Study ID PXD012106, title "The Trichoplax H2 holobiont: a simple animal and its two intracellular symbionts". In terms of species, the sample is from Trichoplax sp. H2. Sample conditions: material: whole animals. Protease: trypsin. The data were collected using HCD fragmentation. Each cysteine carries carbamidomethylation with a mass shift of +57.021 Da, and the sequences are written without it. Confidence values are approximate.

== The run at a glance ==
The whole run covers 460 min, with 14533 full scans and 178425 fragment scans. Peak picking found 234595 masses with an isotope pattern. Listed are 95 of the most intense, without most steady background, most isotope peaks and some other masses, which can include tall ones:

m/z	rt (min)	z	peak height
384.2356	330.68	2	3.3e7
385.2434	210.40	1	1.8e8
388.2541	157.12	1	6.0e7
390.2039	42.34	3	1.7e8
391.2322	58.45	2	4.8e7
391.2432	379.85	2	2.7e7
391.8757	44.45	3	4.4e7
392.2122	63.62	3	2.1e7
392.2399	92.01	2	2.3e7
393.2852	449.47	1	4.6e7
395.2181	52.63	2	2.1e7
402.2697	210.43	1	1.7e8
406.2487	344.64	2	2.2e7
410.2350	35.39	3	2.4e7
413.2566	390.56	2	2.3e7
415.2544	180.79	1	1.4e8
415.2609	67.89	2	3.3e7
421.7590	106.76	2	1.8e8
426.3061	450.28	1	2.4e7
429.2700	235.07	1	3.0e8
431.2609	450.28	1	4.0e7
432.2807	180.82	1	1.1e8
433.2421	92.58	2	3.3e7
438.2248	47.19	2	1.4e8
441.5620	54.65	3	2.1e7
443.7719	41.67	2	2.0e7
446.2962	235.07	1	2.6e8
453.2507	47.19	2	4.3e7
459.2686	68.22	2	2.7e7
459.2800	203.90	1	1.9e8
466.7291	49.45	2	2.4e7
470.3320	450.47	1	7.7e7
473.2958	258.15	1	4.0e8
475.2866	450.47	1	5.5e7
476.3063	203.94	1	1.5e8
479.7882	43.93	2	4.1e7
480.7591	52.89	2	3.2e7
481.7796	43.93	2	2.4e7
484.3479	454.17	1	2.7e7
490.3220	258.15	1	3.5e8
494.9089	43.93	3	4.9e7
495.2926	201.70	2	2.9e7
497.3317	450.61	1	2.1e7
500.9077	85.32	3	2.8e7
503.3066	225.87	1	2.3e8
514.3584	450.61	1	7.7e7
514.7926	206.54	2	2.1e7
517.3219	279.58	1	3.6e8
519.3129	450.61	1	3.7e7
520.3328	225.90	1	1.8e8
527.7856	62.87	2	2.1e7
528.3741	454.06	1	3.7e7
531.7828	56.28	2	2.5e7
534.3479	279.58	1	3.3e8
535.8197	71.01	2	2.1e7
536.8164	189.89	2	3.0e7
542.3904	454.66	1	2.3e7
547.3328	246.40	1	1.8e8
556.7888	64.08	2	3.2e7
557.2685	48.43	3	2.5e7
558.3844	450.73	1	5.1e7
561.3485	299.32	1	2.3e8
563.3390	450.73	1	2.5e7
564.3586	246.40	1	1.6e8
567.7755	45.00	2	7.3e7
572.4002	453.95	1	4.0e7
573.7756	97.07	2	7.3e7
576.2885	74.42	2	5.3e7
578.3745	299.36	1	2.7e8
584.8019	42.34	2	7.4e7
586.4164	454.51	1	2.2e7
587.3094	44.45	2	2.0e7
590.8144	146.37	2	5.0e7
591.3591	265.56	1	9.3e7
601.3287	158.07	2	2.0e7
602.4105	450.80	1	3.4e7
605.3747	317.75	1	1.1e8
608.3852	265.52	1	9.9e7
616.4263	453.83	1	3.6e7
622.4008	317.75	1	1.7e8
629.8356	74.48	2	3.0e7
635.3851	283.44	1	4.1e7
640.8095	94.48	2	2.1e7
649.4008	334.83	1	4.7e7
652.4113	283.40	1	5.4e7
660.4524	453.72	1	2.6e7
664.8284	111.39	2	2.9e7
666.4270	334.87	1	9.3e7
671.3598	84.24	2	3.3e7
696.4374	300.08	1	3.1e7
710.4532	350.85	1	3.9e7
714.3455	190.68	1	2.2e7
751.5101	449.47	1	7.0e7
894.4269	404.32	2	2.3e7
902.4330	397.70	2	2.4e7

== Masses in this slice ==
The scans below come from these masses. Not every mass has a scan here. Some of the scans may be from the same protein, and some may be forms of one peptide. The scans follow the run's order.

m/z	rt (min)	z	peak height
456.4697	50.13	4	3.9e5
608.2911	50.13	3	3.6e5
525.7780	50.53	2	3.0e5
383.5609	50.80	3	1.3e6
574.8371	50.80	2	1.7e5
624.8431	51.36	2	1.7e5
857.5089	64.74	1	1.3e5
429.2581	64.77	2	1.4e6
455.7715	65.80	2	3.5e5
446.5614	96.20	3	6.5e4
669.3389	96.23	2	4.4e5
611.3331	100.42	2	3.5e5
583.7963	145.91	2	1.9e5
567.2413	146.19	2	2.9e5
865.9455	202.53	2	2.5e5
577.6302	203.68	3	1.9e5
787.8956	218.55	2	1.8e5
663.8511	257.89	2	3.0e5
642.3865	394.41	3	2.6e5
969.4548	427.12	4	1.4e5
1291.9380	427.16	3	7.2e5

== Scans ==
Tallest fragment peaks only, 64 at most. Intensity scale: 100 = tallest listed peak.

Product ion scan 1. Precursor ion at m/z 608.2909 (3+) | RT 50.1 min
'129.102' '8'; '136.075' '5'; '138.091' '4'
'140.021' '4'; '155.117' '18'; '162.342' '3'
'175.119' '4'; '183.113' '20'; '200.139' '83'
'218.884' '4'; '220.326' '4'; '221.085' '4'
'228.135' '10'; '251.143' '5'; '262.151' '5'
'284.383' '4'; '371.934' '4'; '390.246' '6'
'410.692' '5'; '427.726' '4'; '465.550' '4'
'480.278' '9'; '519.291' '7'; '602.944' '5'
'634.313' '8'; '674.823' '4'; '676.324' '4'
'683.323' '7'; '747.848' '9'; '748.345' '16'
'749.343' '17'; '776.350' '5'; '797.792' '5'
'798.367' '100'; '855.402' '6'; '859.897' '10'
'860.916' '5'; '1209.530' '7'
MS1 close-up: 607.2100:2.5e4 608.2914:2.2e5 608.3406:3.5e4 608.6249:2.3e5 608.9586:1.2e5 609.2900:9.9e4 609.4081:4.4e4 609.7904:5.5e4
Candidates:
1. NLTERPYEADDEKSR | almost certain, 99%
Explained peaks: y1 at 175.119, y2 at 262.151, y3 at 390.246, y4 at 519.291, y5 at 634.313, y6 at 749.343, y7^2 at 410.692, y10 at 1209.530, y11^2 at 683.323, y12^2 at 747.848, y13^2 at 798.367, b2 at 228.135, y4-18^2 at 251.143, a2 at 200.139, Y immonium at 136.075

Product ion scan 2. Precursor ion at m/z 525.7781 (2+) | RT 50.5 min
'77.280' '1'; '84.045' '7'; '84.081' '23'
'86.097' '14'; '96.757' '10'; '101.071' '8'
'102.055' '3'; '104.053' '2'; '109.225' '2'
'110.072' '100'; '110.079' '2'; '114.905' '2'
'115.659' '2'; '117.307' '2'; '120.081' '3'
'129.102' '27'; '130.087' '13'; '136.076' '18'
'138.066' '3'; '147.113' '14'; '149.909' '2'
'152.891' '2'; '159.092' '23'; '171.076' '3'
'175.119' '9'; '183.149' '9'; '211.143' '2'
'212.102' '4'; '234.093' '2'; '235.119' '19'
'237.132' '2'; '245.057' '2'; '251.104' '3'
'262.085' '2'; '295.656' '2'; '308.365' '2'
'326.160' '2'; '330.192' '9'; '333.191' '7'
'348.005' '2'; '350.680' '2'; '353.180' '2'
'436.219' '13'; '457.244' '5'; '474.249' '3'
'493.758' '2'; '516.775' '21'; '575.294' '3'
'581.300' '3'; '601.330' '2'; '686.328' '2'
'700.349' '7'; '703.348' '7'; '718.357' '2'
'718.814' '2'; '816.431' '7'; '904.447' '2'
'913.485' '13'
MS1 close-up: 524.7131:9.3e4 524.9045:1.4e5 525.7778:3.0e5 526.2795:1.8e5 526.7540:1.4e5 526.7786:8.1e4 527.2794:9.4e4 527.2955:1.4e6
Candidates:
1. HPLQNQWK | almost certain, 99%
Explained peaks: y1 at 147.113, y2 at 333.191, y4 at 575.294, y5 at 703.348, y6 at 816.431, y7 at 913.485, y7^2 at 457.244, b2 at 235.119, b5^2 at 295.656, b6 at 718.357, b7 at 904.447, y1-18 at 129.102, y1-17 at 130.087, y5-17 at 686.328, b3-18 at 330.192, b6-18 at 700.349, b6-18^2 at 350.680, precursor-18^2 at 516.775, int(PL-28) at 183.149, int(PL) at 211.143, int(PLQNQ) at 581.300, Q-17 immonium at 84.045, K-17 immonium at 84.081, L/I immonium at 86.097, Q immonium at 101.071, H immonium at 110.072, W immonium at 159.092

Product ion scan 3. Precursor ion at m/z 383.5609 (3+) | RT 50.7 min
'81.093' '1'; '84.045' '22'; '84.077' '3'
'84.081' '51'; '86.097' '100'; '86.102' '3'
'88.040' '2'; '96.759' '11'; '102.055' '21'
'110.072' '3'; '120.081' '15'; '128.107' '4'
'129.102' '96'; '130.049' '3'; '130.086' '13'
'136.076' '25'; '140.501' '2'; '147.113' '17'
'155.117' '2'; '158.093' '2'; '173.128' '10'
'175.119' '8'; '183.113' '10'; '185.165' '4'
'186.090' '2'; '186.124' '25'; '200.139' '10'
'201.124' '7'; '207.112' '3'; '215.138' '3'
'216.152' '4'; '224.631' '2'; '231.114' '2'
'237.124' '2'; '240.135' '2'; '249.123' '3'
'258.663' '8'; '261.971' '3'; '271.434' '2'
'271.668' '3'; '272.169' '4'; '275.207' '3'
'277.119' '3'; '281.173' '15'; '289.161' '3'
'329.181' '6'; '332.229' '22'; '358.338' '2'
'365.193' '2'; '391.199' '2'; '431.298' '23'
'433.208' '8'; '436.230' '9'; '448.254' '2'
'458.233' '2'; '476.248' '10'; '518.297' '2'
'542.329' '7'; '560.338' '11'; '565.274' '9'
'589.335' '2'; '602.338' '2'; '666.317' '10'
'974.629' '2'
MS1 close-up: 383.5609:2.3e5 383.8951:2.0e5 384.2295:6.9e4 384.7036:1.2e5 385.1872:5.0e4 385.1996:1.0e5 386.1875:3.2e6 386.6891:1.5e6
Candidates:
1. AKEFIEVGKK | almost certain, 99%
Explained peaks: y1 at 147.113, y2 at 275.207, y3 at 332.229, y4 at 431.298, y4^2 at 216.152, y5 at 560.338, b2 at 200.139, b3 at 329.181, b4 at 476.248, b5 at 589.335, y1-18 at 129.102, y1-17 at 130.086, y5-18 at 542.329, y5-18^2 at 271.668, b2-17 at 183.113, a4 at 448.254, int(KEFI) at 518.297, E-18 immonium at 84.045, K-17 immonium at 84.081, L/I immonium at 86.097, E immonium at 102.055, F immonium at 120.081

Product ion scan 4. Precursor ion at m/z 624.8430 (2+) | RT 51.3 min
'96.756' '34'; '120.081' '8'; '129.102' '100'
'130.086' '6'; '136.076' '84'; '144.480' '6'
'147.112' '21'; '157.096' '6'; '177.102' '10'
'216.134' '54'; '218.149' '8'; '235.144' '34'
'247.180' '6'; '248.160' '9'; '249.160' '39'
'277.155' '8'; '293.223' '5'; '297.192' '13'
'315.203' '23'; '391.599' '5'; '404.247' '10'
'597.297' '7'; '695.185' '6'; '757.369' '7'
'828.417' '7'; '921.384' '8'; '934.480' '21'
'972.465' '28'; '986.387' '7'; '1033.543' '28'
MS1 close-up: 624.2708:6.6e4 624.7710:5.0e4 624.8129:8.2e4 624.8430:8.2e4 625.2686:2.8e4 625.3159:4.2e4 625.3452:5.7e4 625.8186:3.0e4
Candidates:
1. SKVTNTVDSVAK | highly likely, 90%
Explained peaks: y1 at 147.112, y2 at 218.149, y4 at 404.247, y9 at 934.480, y10 at 1033.543, b2 at 216.134, b3 at 315.203, y1-18 at 129.102, y1-17 at 130.086, b3-18 at 297.192

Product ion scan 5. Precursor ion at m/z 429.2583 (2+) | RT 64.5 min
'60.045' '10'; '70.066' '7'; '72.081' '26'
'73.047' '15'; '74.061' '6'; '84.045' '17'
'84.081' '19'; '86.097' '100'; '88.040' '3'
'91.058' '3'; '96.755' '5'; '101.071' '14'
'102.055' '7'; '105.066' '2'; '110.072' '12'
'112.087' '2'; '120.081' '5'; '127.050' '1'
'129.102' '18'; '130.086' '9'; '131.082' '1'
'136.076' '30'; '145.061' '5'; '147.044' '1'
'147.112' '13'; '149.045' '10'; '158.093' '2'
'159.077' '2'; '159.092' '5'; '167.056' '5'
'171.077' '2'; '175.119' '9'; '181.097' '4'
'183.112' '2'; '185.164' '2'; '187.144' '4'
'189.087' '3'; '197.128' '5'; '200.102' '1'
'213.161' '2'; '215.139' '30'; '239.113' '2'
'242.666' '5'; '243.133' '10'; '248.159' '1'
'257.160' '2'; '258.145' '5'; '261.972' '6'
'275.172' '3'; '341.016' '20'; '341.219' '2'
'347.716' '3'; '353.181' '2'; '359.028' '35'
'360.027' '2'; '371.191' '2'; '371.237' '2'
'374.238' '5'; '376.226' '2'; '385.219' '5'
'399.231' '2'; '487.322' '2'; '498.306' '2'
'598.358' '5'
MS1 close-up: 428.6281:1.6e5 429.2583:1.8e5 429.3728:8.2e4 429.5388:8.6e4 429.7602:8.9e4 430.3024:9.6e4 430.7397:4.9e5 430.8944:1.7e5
Candidates:
1. LEQLVQK | highly likely, 90%
Explained peaks: y1 at 147.112, y2 at 275.172, y3 at 374.238, y4 at 487.322, b2 at 243.133, b3 at 371.191, y1-18 at 129.102, y1-17 at 130.086, y2-18 at 257.160, y2-17 at 258.145, y5-17 at 598.358, b3-18 at 353.181, a2 at 215.139, int(QLV) at 341.219, V immonium at 72.081, E-18 immonium at 84.045, K-17 immonium at 84.081, L/I immonium at 86.097, Q immonium at 101.071, E immonium at 102.055

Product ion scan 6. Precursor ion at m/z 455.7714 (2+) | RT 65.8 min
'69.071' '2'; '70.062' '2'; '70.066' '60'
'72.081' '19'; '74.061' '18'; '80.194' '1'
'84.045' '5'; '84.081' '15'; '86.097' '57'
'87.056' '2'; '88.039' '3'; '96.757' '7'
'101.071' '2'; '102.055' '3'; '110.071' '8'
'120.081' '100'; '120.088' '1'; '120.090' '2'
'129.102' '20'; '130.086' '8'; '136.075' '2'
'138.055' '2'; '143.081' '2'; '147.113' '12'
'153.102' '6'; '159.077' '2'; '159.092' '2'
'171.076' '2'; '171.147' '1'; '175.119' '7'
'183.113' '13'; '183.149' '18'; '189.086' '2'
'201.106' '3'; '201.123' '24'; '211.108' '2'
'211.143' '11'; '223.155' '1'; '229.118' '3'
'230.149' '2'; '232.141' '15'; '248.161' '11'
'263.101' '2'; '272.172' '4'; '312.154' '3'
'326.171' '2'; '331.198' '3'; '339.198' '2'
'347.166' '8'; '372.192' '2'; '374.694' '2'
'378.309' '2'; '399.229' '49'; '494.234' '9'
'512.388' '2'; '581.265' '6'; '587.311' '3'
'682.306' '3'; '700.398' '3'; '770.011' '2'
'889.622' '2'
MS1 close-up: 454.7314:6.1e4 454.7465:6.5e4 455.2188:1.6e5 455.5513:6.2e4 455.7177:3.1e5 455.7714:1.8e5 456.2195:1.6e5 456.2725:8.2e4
Candidates:
1. IPLQQPSK | highly likely, 95%
Explained peaks: y1 at 147.113, y3 at 331.198, y5 at 587.311, y6 at 700.398, y7^2 at 399.229, b2 at 211.143, y1-18 at 129.102, y1-17 at 130.086, a2 at 183.149, P immonium at 70.066, Q-17 immonium at 84.045, K-17 immonium at 84.081, L/I immonium at 86.097, Q immonium at 101.071

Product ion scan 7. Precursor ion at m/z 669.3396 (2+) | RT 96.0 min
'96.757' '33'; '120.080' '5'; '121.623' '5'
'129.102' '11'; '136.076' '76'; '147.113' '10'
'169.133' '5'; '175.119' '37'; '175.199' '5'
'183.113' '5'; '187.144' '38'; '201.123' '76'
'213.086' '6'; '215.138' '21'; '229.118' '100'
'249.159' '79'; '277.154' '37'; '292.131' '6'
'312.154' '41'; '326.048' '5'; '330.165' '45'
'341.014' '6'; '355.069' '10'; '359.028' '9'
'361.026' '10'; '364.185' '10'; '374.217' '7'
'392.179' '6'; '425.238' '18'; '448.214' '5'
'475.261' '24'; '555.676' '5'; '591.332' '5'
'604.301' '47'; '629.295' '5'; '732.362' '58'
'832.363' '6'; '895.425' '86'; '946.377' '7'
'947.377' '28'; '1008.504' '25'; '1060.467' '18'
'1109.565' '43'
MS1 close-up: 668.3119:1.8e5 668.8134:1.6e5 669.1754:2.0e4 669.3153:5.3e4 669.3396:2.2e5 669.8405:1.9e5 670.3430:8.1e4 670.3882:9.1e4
Candidates:
1. VETLYQETAQR | almost certain, 99%
Explained peaks: y1 at 175.119, y3 at 374.217, y4 at 475.261, y5 at 604.301, y6 at 732.362, y7 at 895.425, y7^2 at 448.214, y8 at 1008.504, y9 at 1109.565, b2 at 229.118, b3 at 330.165, b3-18 at 312.154, b4-18 at 425.238, a2 at 201.123, int(TL-28) at 187.144, int(TL) at 215.138, int(LY-28) at 249.159, int(LY) at 277.154, int(YQ) at 292.131, Y immonium at 136.076

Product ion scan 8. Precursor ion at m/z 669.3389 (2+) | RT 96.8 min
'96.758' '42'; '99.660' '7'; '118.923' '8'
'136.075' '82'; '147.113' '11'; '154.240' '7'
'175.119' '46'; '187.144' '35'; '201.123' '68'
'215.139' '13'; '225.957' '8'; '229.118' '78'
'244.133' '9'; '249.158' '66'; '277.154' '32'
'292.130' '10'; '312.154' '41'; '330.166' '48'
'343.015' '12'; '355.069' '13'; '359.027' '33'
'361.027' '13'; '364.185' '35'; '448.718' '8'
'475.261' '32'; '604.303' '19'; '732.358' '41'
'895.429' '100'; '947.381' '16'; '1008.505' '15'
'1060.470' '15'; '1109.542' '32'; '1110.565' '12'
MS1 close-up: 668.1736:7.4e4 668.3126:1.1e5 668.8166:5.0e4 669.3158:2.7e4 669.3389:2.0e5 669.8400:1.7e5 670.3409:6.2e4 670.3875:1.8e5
Same precursor as scan 7. Recurring here: that scan's b3, y1, y4, y5, y6, y7, y8 and y9.
Candidates:
1. VETLYQETAQR | almost certain, 99%
Explained peaks: y1 at 175.119, y4 at 475.261, y5 at 604.303, y6 at 732.358, y7 at 895.429, y8 at 1008.505, y9 at 1109.542, b2 at 229.118, b3 at 330.166, b3-18 at 312.154, a2 at 201.123, int(TL-28) at 187.144, int(TL) at 215.139, int(LY-28) at 249.158, int(LY) at 277.154, int(YQ) at 292.130, Y immonium at 136.075

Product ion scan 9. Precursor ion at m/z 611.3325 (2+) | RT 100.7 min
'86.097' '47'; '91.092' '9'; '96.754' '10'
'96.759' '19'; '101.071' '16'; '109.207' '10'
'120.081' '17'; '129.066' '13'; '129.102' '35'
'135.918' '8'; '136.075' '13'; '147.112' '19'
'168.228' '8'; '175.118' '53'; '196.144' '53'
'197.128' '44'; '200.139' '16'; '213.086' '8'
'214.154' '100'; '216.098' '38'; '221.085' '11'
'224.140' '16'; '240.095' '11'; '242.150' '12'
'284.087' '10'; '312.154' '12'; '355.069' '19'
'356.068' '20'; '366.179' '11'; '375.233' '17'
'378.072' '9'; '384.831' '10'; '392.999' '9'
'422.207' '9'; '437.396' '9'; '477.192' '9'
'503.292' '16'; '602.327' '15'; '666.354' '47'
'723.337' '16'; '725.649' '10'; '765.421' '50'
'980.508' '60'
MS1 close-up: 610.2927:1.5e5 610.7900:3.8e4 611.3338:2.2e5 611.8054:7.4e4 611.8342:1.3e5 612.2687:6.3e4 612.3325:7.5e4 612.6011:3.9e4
Candidates:
1. QISQVYQTVR | almost certain, 99%
Explained peaks: y1 at 175.118, y3 at 375.233, y4 at 503.292, y5 at 666.354, y6 at 765.421, y8 at 980.508, b2 at 242.150, b2-18 at 224.140, b3-17 at 312.154, a1 at 101.071, a2 at 214.154, precursor-18^2 at 602.327, int(SQ) at 216.098, L/I immonium at 86.097, Y immonium at 136.075

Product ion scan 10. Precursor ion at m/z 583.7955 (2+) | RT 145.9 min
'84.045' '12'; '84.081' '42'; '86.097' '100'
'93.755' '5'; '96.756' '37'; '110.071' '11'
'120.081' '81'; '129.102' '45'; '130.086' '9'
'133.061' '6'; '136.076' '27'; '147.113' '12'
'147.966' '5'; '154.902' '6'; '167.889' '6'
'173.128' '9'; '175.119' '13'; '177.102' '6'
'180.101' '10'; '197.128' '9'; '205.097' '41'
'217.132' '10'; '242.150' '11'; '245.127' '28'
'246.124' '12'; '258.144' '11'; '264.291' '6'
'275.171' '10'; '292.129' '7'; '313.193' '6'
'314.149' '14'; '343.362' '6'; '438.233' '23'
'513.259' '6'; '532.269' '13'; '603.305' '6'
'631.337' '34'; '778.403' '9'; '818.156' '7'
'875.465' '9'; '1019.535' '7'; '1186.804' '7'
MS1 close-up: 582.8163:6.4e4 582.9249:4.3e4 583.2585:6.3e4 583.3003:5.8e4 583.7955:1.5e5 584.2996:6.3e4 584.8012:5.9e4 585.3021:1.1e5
Candidates:
1. FGSPFVAADQK | almost certain, 99%
Explained peaks: y1 at 147.113, y2 at 275.171, y5 at 532.269, y6 at 631.337, y7 at 778.403, y8 at 875.465, y8^2 at 438.233, b2 at 205.097, b3 at 292.129, y1-18 at 129.102, y1-17 at 130.086, y2-17 at 258.144, a2 at 177.102, int(VAA) at 242.150, Q-17 immonium at 84.045, K-17 immonium at 84.081, F immonium at 120.081

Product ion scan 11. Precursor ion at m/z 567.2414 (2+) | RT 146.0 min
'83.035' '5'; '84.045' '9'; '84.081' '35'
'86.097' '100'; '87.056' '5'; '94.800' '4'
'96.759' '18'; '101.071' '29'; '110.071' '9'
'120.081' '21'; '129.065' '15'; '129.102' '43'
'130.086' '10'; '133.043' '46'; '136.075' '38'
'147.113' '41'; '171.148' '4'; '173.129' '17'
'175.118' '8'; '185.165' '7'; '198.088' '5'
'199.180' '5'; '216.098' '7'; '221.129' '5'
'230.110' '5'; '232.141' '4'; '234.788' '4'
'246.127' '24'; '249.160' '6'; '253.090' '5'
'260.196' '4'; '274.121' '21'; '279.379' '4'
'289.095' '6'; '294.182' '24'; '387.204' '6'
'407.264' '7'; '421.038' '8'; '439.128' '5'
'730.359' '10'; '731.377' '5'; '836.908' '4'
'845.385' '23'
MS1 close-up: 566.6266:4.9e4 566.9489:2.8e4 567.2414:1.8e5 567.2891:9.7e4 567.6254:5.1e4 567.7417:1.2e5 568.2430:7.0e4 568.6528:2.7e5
Candidates:
1. AGCDYCLFK | almost certain, 99%
Explained peaks: y1 at 147.113, y2 at 294.182, y3 at 407.264, y5 at 730.359, y6 at 845.385, b2 at 129.065, b3 at 289.095, y1-18 at 129.102, y1-17 at 130.086, a2 at 101.071, int(CL-28) at 246.127, int(CL) at 274.121, int(CDY) at 439.128, K-17 immonium at 84.081, L/I immonium at 86.097, F immonium at 120.081, C(cam) immonium at 133.043, Y immonium at 136.075

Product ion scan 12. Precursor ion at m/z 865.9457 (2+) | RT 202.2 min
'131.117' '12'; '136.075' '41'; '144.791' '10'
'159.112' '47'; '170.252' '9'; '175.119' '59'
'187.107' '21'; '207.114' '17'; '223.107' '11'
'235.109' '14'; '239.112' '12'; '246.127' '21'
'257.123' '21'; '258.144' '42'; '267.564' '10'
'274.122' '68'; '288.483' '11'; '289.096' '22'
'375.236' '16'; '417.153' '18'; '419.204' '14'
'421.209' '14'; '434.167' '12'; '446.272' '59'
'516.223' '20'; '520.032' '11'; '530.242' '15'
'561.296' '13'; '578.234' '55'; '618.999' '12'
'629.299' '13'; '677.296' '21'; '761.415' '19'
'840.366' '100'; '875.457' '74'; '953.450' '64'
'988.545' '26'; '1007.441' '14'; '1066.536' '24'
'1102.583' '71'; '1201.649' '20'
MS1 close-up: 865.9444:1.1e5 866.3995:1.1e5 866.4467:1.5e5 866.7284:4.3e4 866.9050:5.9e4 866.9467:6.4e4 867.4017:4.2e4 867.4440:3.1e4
Candidates:
1. ICQQVNINSLDASIR | almost certain, 99%
Explained peaks: y1 at 175.119, y3 at 375.236, y4 at 446.272, y5 at 561.296, y7 at 761.415, y8 at 875.457, y9 at 988.545, y10 at 1102.583, y11 at 1201.649, b2 at 274.122, b4 at 530.242, b5 at 629.299, b8-17 at 953.450, a2 at 246.127, int(QQ) at 257.123, int(CQ) at 289.096, int(CQQ) at 417.153, int(CQQV) at 516.223

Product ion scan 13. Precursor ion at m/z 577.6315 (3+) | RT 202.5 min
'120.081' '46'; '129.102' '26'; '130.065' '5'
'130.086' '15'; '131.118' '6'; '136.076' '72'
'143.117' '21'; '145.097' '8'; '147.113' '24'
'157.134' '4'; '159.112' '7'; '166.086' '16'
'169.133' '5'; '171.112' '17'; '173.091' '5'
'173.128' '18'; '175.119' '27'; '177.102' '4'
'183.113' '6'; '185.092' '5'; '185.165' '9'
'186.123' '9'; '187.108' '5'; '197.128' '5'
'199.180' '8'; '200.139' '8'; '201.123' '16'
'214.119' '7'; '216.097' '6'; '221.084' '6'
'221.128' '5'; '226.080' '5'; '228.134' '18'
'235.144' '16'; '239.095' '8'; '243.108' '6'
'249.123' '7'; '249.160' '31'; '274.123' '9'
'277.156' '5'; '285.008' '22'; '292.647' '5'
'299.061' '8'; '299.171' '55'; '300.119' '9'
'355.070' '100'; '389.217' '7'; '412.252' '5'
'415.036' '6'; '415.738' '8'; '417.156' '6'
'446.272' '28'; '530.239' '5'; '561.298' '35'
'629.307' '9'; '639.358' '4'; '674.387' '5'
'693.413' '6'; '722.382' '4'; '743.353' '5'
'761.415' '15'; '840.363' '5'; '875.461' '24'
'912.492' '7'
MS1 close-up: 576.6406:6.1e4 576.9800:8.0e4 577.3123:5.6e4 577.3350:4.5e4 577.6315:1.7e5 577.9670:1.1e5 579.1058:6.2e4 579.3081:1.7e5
Same neutral mass as scan 12, in a different charge state and at about the same time. Shared peaks include that scan's b2, b4, b5, y1, y4, y5, y7 and y8.
Candidates:
1. ICQQVNINSLDASIR | almost certain, 99%
Explained peaks: y1 at 175.119, y4 at 446.272, y5 at 561.298, y6 at 674.387, y7 at 761.415, y8 at 875.461, b2 at 274.123, b4 at 530.239, b5 at 629.307, b6 at 743.353

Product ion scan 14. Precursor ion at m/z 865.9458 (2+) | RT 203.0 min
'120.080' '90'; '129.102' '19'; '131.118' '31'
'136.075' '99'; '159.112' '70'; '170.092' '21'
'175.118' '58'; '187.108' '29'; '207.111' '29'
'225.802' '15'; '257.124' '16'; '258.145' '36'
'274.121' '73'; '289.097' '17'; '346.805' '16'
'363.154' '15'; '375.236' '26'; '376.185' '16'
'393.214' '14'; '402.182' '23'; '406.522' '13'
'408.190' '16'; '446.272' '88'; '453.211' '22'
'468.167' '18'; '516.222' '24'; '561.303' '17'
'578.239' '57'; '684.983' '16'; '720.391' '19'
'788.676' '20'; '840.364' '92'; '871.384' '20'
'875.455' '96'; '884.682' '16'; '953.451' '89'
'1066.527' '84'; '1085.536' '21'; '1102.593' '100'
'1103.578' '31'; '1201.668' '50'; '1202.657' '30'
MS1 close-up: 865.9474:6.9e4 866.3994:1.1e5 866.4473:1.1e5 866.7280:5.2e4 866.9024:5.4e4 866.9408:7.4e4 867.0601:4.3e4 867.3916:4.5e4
The same precursor as scan 12. Shared peaks include that scan's b2, y1, y3, y4, y5, y8, y10 and y11.
Candidates:
1. ICQQVNINSLDASIR | almost certain, 99%
Explained peaks: y1 at 175.118, y3 at 375.236, y4 at 446.272, y5 at 561.303, y8 at 875.455, y10 at 1102.593, y11 at 1201.668, b2 at 274.121, b3 at 402.182, y13-18^2 at 720.391, b8-17 at 953.451, int(CQQV) at 516.222

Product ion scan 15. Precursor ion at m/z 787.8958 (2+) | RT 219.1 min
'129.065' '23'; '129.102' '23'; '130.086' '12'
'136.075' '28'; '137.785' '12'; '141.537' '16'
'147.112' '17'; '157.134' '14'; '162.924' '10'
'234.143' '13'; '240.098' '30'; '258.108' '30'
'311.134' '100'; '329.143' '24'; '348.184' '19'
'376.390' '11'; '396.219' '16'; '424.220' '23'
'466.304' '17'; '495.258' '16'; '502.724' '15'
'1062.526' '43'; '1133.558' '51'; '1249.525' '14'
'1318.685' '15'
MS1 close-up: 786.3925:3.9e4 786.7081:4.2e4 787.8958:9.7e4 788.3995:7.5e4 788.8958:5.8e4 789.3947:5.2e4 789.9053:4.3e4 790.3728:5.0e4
Candidates:
1. EQALACLNDVINSK | almost certain, 99%
Explained peaks: y1 at 147.112, y2 at 234.143, y3 at 348.184, y9 at 1062.526, y10 at 1133.558, b2 at 258.108, b3 at 329.143, y1-18 at 129.102, y1-17 at 130.086, b2-18 at 240.098, b3-18 at 311.134, b4-18 at 424.220, b5-18 at 495.258

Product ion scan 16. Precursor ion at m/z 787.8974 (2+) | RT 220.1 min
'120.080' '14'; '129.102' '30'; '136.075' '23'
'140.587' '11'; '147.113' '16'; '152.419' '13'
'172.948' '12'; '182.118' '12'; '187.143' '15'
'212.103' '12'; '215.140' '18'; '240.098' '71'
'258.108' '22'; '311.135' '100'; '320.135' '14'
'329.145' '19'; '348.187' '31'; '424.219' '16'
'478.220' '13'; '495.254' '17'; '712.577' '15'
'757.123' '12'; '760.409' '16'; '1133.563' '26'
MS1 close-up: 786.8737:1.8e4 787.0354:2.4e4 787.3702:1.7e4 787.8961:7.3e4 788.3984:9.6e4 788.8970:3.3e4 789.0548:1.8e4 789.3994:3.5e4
The same precursor as scan 15. Recurring here: scan 15's b2, b3, y1, y3 and y10.
Candidates:
1. EQALACLNDVINSK | highly likely, 90%
Explained peaks: y1 at 147.113, y3 at 348.187, y10 at 1133.563, b2 at 258.108, b3 at 329.145, y1-18 at 129.102, b2-18 at 240.098, b3-18 at 311.135, b4-18 at 424.219, b5-18 at 495.254

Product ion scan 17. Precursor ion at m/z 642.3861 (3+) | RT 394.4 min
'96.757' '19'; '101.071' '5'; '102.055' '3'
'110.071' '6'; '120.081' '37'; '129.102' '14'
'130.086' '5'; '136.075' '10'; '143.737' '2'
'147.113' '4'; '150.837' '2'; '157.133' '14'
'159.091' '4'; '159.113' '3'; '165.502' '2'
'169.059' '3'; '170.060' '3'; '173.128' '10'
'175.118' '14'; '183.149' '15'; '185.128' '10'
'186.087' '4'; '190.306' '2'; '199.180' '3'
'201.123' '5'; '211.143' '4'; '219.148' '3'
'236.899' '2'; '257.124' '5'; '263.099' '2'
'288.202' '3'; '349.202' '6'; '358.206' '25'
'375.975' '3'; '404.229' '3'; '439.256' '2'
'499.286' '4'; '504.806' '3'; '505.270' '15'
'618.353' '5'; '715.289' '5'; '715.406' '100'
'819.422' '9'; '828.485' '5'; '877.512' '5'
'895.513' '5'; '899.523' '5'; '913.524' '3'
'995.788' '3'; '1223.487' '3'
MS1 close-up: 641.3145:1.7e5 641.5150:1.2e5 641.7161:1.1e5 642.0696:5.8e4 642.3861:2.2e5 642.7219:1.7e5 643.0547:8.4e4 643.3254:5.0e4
Candidates:
1. LATNVLLSTLAIPLTTQR | almost certain, 99%
Explained peaks: y1 at 175.118, y3 at 404.229, y4 at 505.270, y5 at 618.353, y6 at 715.406, y6^2 at 358.206, y7 at 828.485, y8 at 899.523, b2 at 185.128, b5 at 499.286, b9 at 913.524, y6-18^2 at 349.202, b9-18 at 895.513, a2 at 157.133, int(LS-28) at 173.128, int(IP-28) at 183.149, int(LS) at 201.123, int(IP) at 211.143, Q immonium at 101.071

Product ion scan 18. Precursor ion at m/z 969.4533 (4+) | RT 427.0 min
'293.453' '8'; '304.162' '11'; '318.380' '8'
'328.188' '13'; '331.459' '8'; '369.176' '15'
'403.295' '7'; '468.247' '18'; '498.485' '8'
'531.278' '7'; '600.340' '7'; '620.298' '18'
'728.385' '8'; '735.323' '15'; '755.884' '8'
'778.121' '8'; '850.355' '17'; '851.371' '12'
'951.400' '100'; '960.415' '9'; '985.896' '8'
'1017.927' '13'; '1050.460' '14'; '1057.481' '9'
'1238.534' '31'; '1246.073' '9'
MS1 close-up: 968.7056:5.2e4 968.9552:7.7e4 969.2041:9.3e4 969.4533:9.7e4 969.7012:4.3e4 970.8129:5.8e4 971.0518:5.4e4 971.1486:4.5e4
Candidates:
1. DIVSALECEDLEQDVQTYEGLLLSTVTDDSTQER as its M+3 isotope | more likely than not, 80%
2. none of these | less likely, 20%
Explained peaks: y2 at 304.162, y5 at 620.298, y6 at 735.323, y7 at 850.355, y8 at 951.400, y9 at 1050.460, y11 at 1238.534, b3 at 328.188, b7 at 728.385, b5-18 at 468.247

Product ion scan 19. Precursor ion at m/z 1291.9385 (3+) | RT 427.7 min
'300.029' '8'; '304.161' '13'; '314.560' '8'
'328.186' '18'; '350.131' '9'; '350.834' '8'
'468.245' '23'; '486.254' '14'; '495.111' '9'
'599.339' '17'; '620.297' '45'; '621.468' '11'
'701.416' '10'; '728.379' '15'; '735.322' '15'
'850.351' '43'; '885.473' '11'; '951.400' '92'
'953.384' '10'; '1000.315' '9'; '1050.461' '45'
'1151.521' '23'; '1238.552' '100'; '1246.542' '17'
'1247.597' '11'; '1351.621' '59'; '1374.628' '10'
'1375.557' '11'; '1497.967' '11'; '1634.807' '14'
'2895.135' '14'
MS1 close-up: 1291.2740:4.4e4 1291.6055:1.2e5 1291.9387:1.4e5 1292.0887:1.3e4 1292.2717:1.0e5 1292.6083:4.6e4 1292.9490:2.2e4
Candidates:
1. DIVSALECEDLEQDVQTYEGLLLSTVTDDSTQER as its M+2 isotope | highly likely, 90%
Explained peaks: y2 at 304.161, y5 at 620.297, y6 at 735.322, y7 at 850.351, y8 at 951.400, y9 at 1050.461, y10 at 1151.521, y11 at 1238.552, y12 at 1351.621, y15 at 1634.807, b3 at 328.186, b5 at 486.254, b6 at 599.339, b7 at 728.379, b5-18 at 468.245, int(YEG) at 350.131

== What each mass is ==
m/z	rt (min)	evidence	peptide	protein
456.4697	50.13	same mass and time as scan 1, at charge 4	NLTERPYEADDEKSR	eIF3a PCI domain-containing protein (B3S2S1)
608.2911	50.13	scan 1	NLTERPYEADDEKSR	eIF3a PCI domain-containing protein (B3S2S1)
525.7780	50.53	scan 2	HPLQNQWK	EIF-4F 25 kDa subunit (B3S4N9)
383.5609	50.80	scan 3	AKEFIEVGKK	eIF3a PCI domain-containing protein (B3S2S1)
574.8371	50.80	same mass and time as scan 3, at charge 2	AKEFIEVGKK	eIF3a PCI domain-containing protein (B3S2S1)
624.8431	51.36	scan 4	SKVTNTVDSVAK	RanBD1 domain-containing protein (B3SBK3)
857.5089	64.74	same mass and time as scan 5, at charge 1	LEQLVQK	eIF3a PCI domain-containing protein (B3S2S1)
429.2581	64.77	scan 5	LEQLVQK	eIF3a PCI domain-containing protein (B3S2S1)
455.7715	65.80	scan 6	IPLQQPSK	RanBD1 domain-containing protein (B3SBK3)
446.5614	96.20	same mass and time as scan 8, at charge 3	VETLYQETAQR	eIF3a PCI domain-containing protein (B3S2S1)
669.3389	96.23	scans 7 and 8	VETLYQETAQR	eIF3a PCI domain-containing protein (B3S2S1)
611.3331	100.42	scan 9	QISQVYQTVR	eIF3a PCI domain-containing protein (B3S2S1)
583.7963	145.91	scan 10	FGSPFVAADQK	RanBD1 domain-containing protein (B3SBK3)
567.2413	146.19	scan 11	AGCDYCLFK	EIF-4F 25 kDa subunit (B3S4N9)
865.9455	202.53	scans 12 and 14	ICQQVNINSLDASIR	eIF3a PCI domain-containing protein (B3S2S1)
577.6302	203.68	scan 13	ICQQVNINSLDASIR	eIF3a PCI domain-containing protein (B3S2S1)
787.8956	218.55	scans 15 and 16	EQALACLNDVINSK	eIF3a PCI domain-containing protein (B3S2S1)
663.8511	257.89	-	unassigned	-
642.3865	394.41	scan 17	LATNVLLSTLAIPLTTQR	eIF3a PCI domain-containing protein (B3S2S1)
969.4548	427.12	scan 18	DIVSALECEDLEQDVQTYEGLLLSTVTDDSTQER as its M+3 isotope (uncertain)	eIF3a PCI domain-containing protein (B3S2S1), if the peptide is right
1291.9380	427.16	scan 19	DIVSALECEDLEQDVQTYEGLLLSTVTDDSTQER as its M+2 isotope	eIF3a PCI domain-containing protein (B3S2S1)

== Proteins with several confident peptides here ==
- Scans 1, 3, 5, 7, 8, 9, 12, 13, 14, 15, 16, 17 and 19: 9 peptides of eIF3a PCI domain-containing protein (TRIADDRAFT_50583, B3S2S1, Trichoplax adhaerens). These scans cover residues 15-38, 77-91, 110-143, 173-183, 321-353, 440-449 and 548-554 of its 597 residues. Scan 18 may belong here too.
- Scans 2 and 11: 2 peptides of EIF-4F 25 kDa subunit (TRIADDRAFT_28470, B3S4N9, Trichoplax adhaerens). These scans cover residues 2-9 and 52-60 of its 157 residues.
- Scans 4, 6 and 10: 3 peptides of RanBD1 domain-containing protein (TRIADDRAFT_61646, B3SBK3, Trichoplax adhaerens). These scans cover residues 99-106, 118-128 and 182-193 of its 406 residues.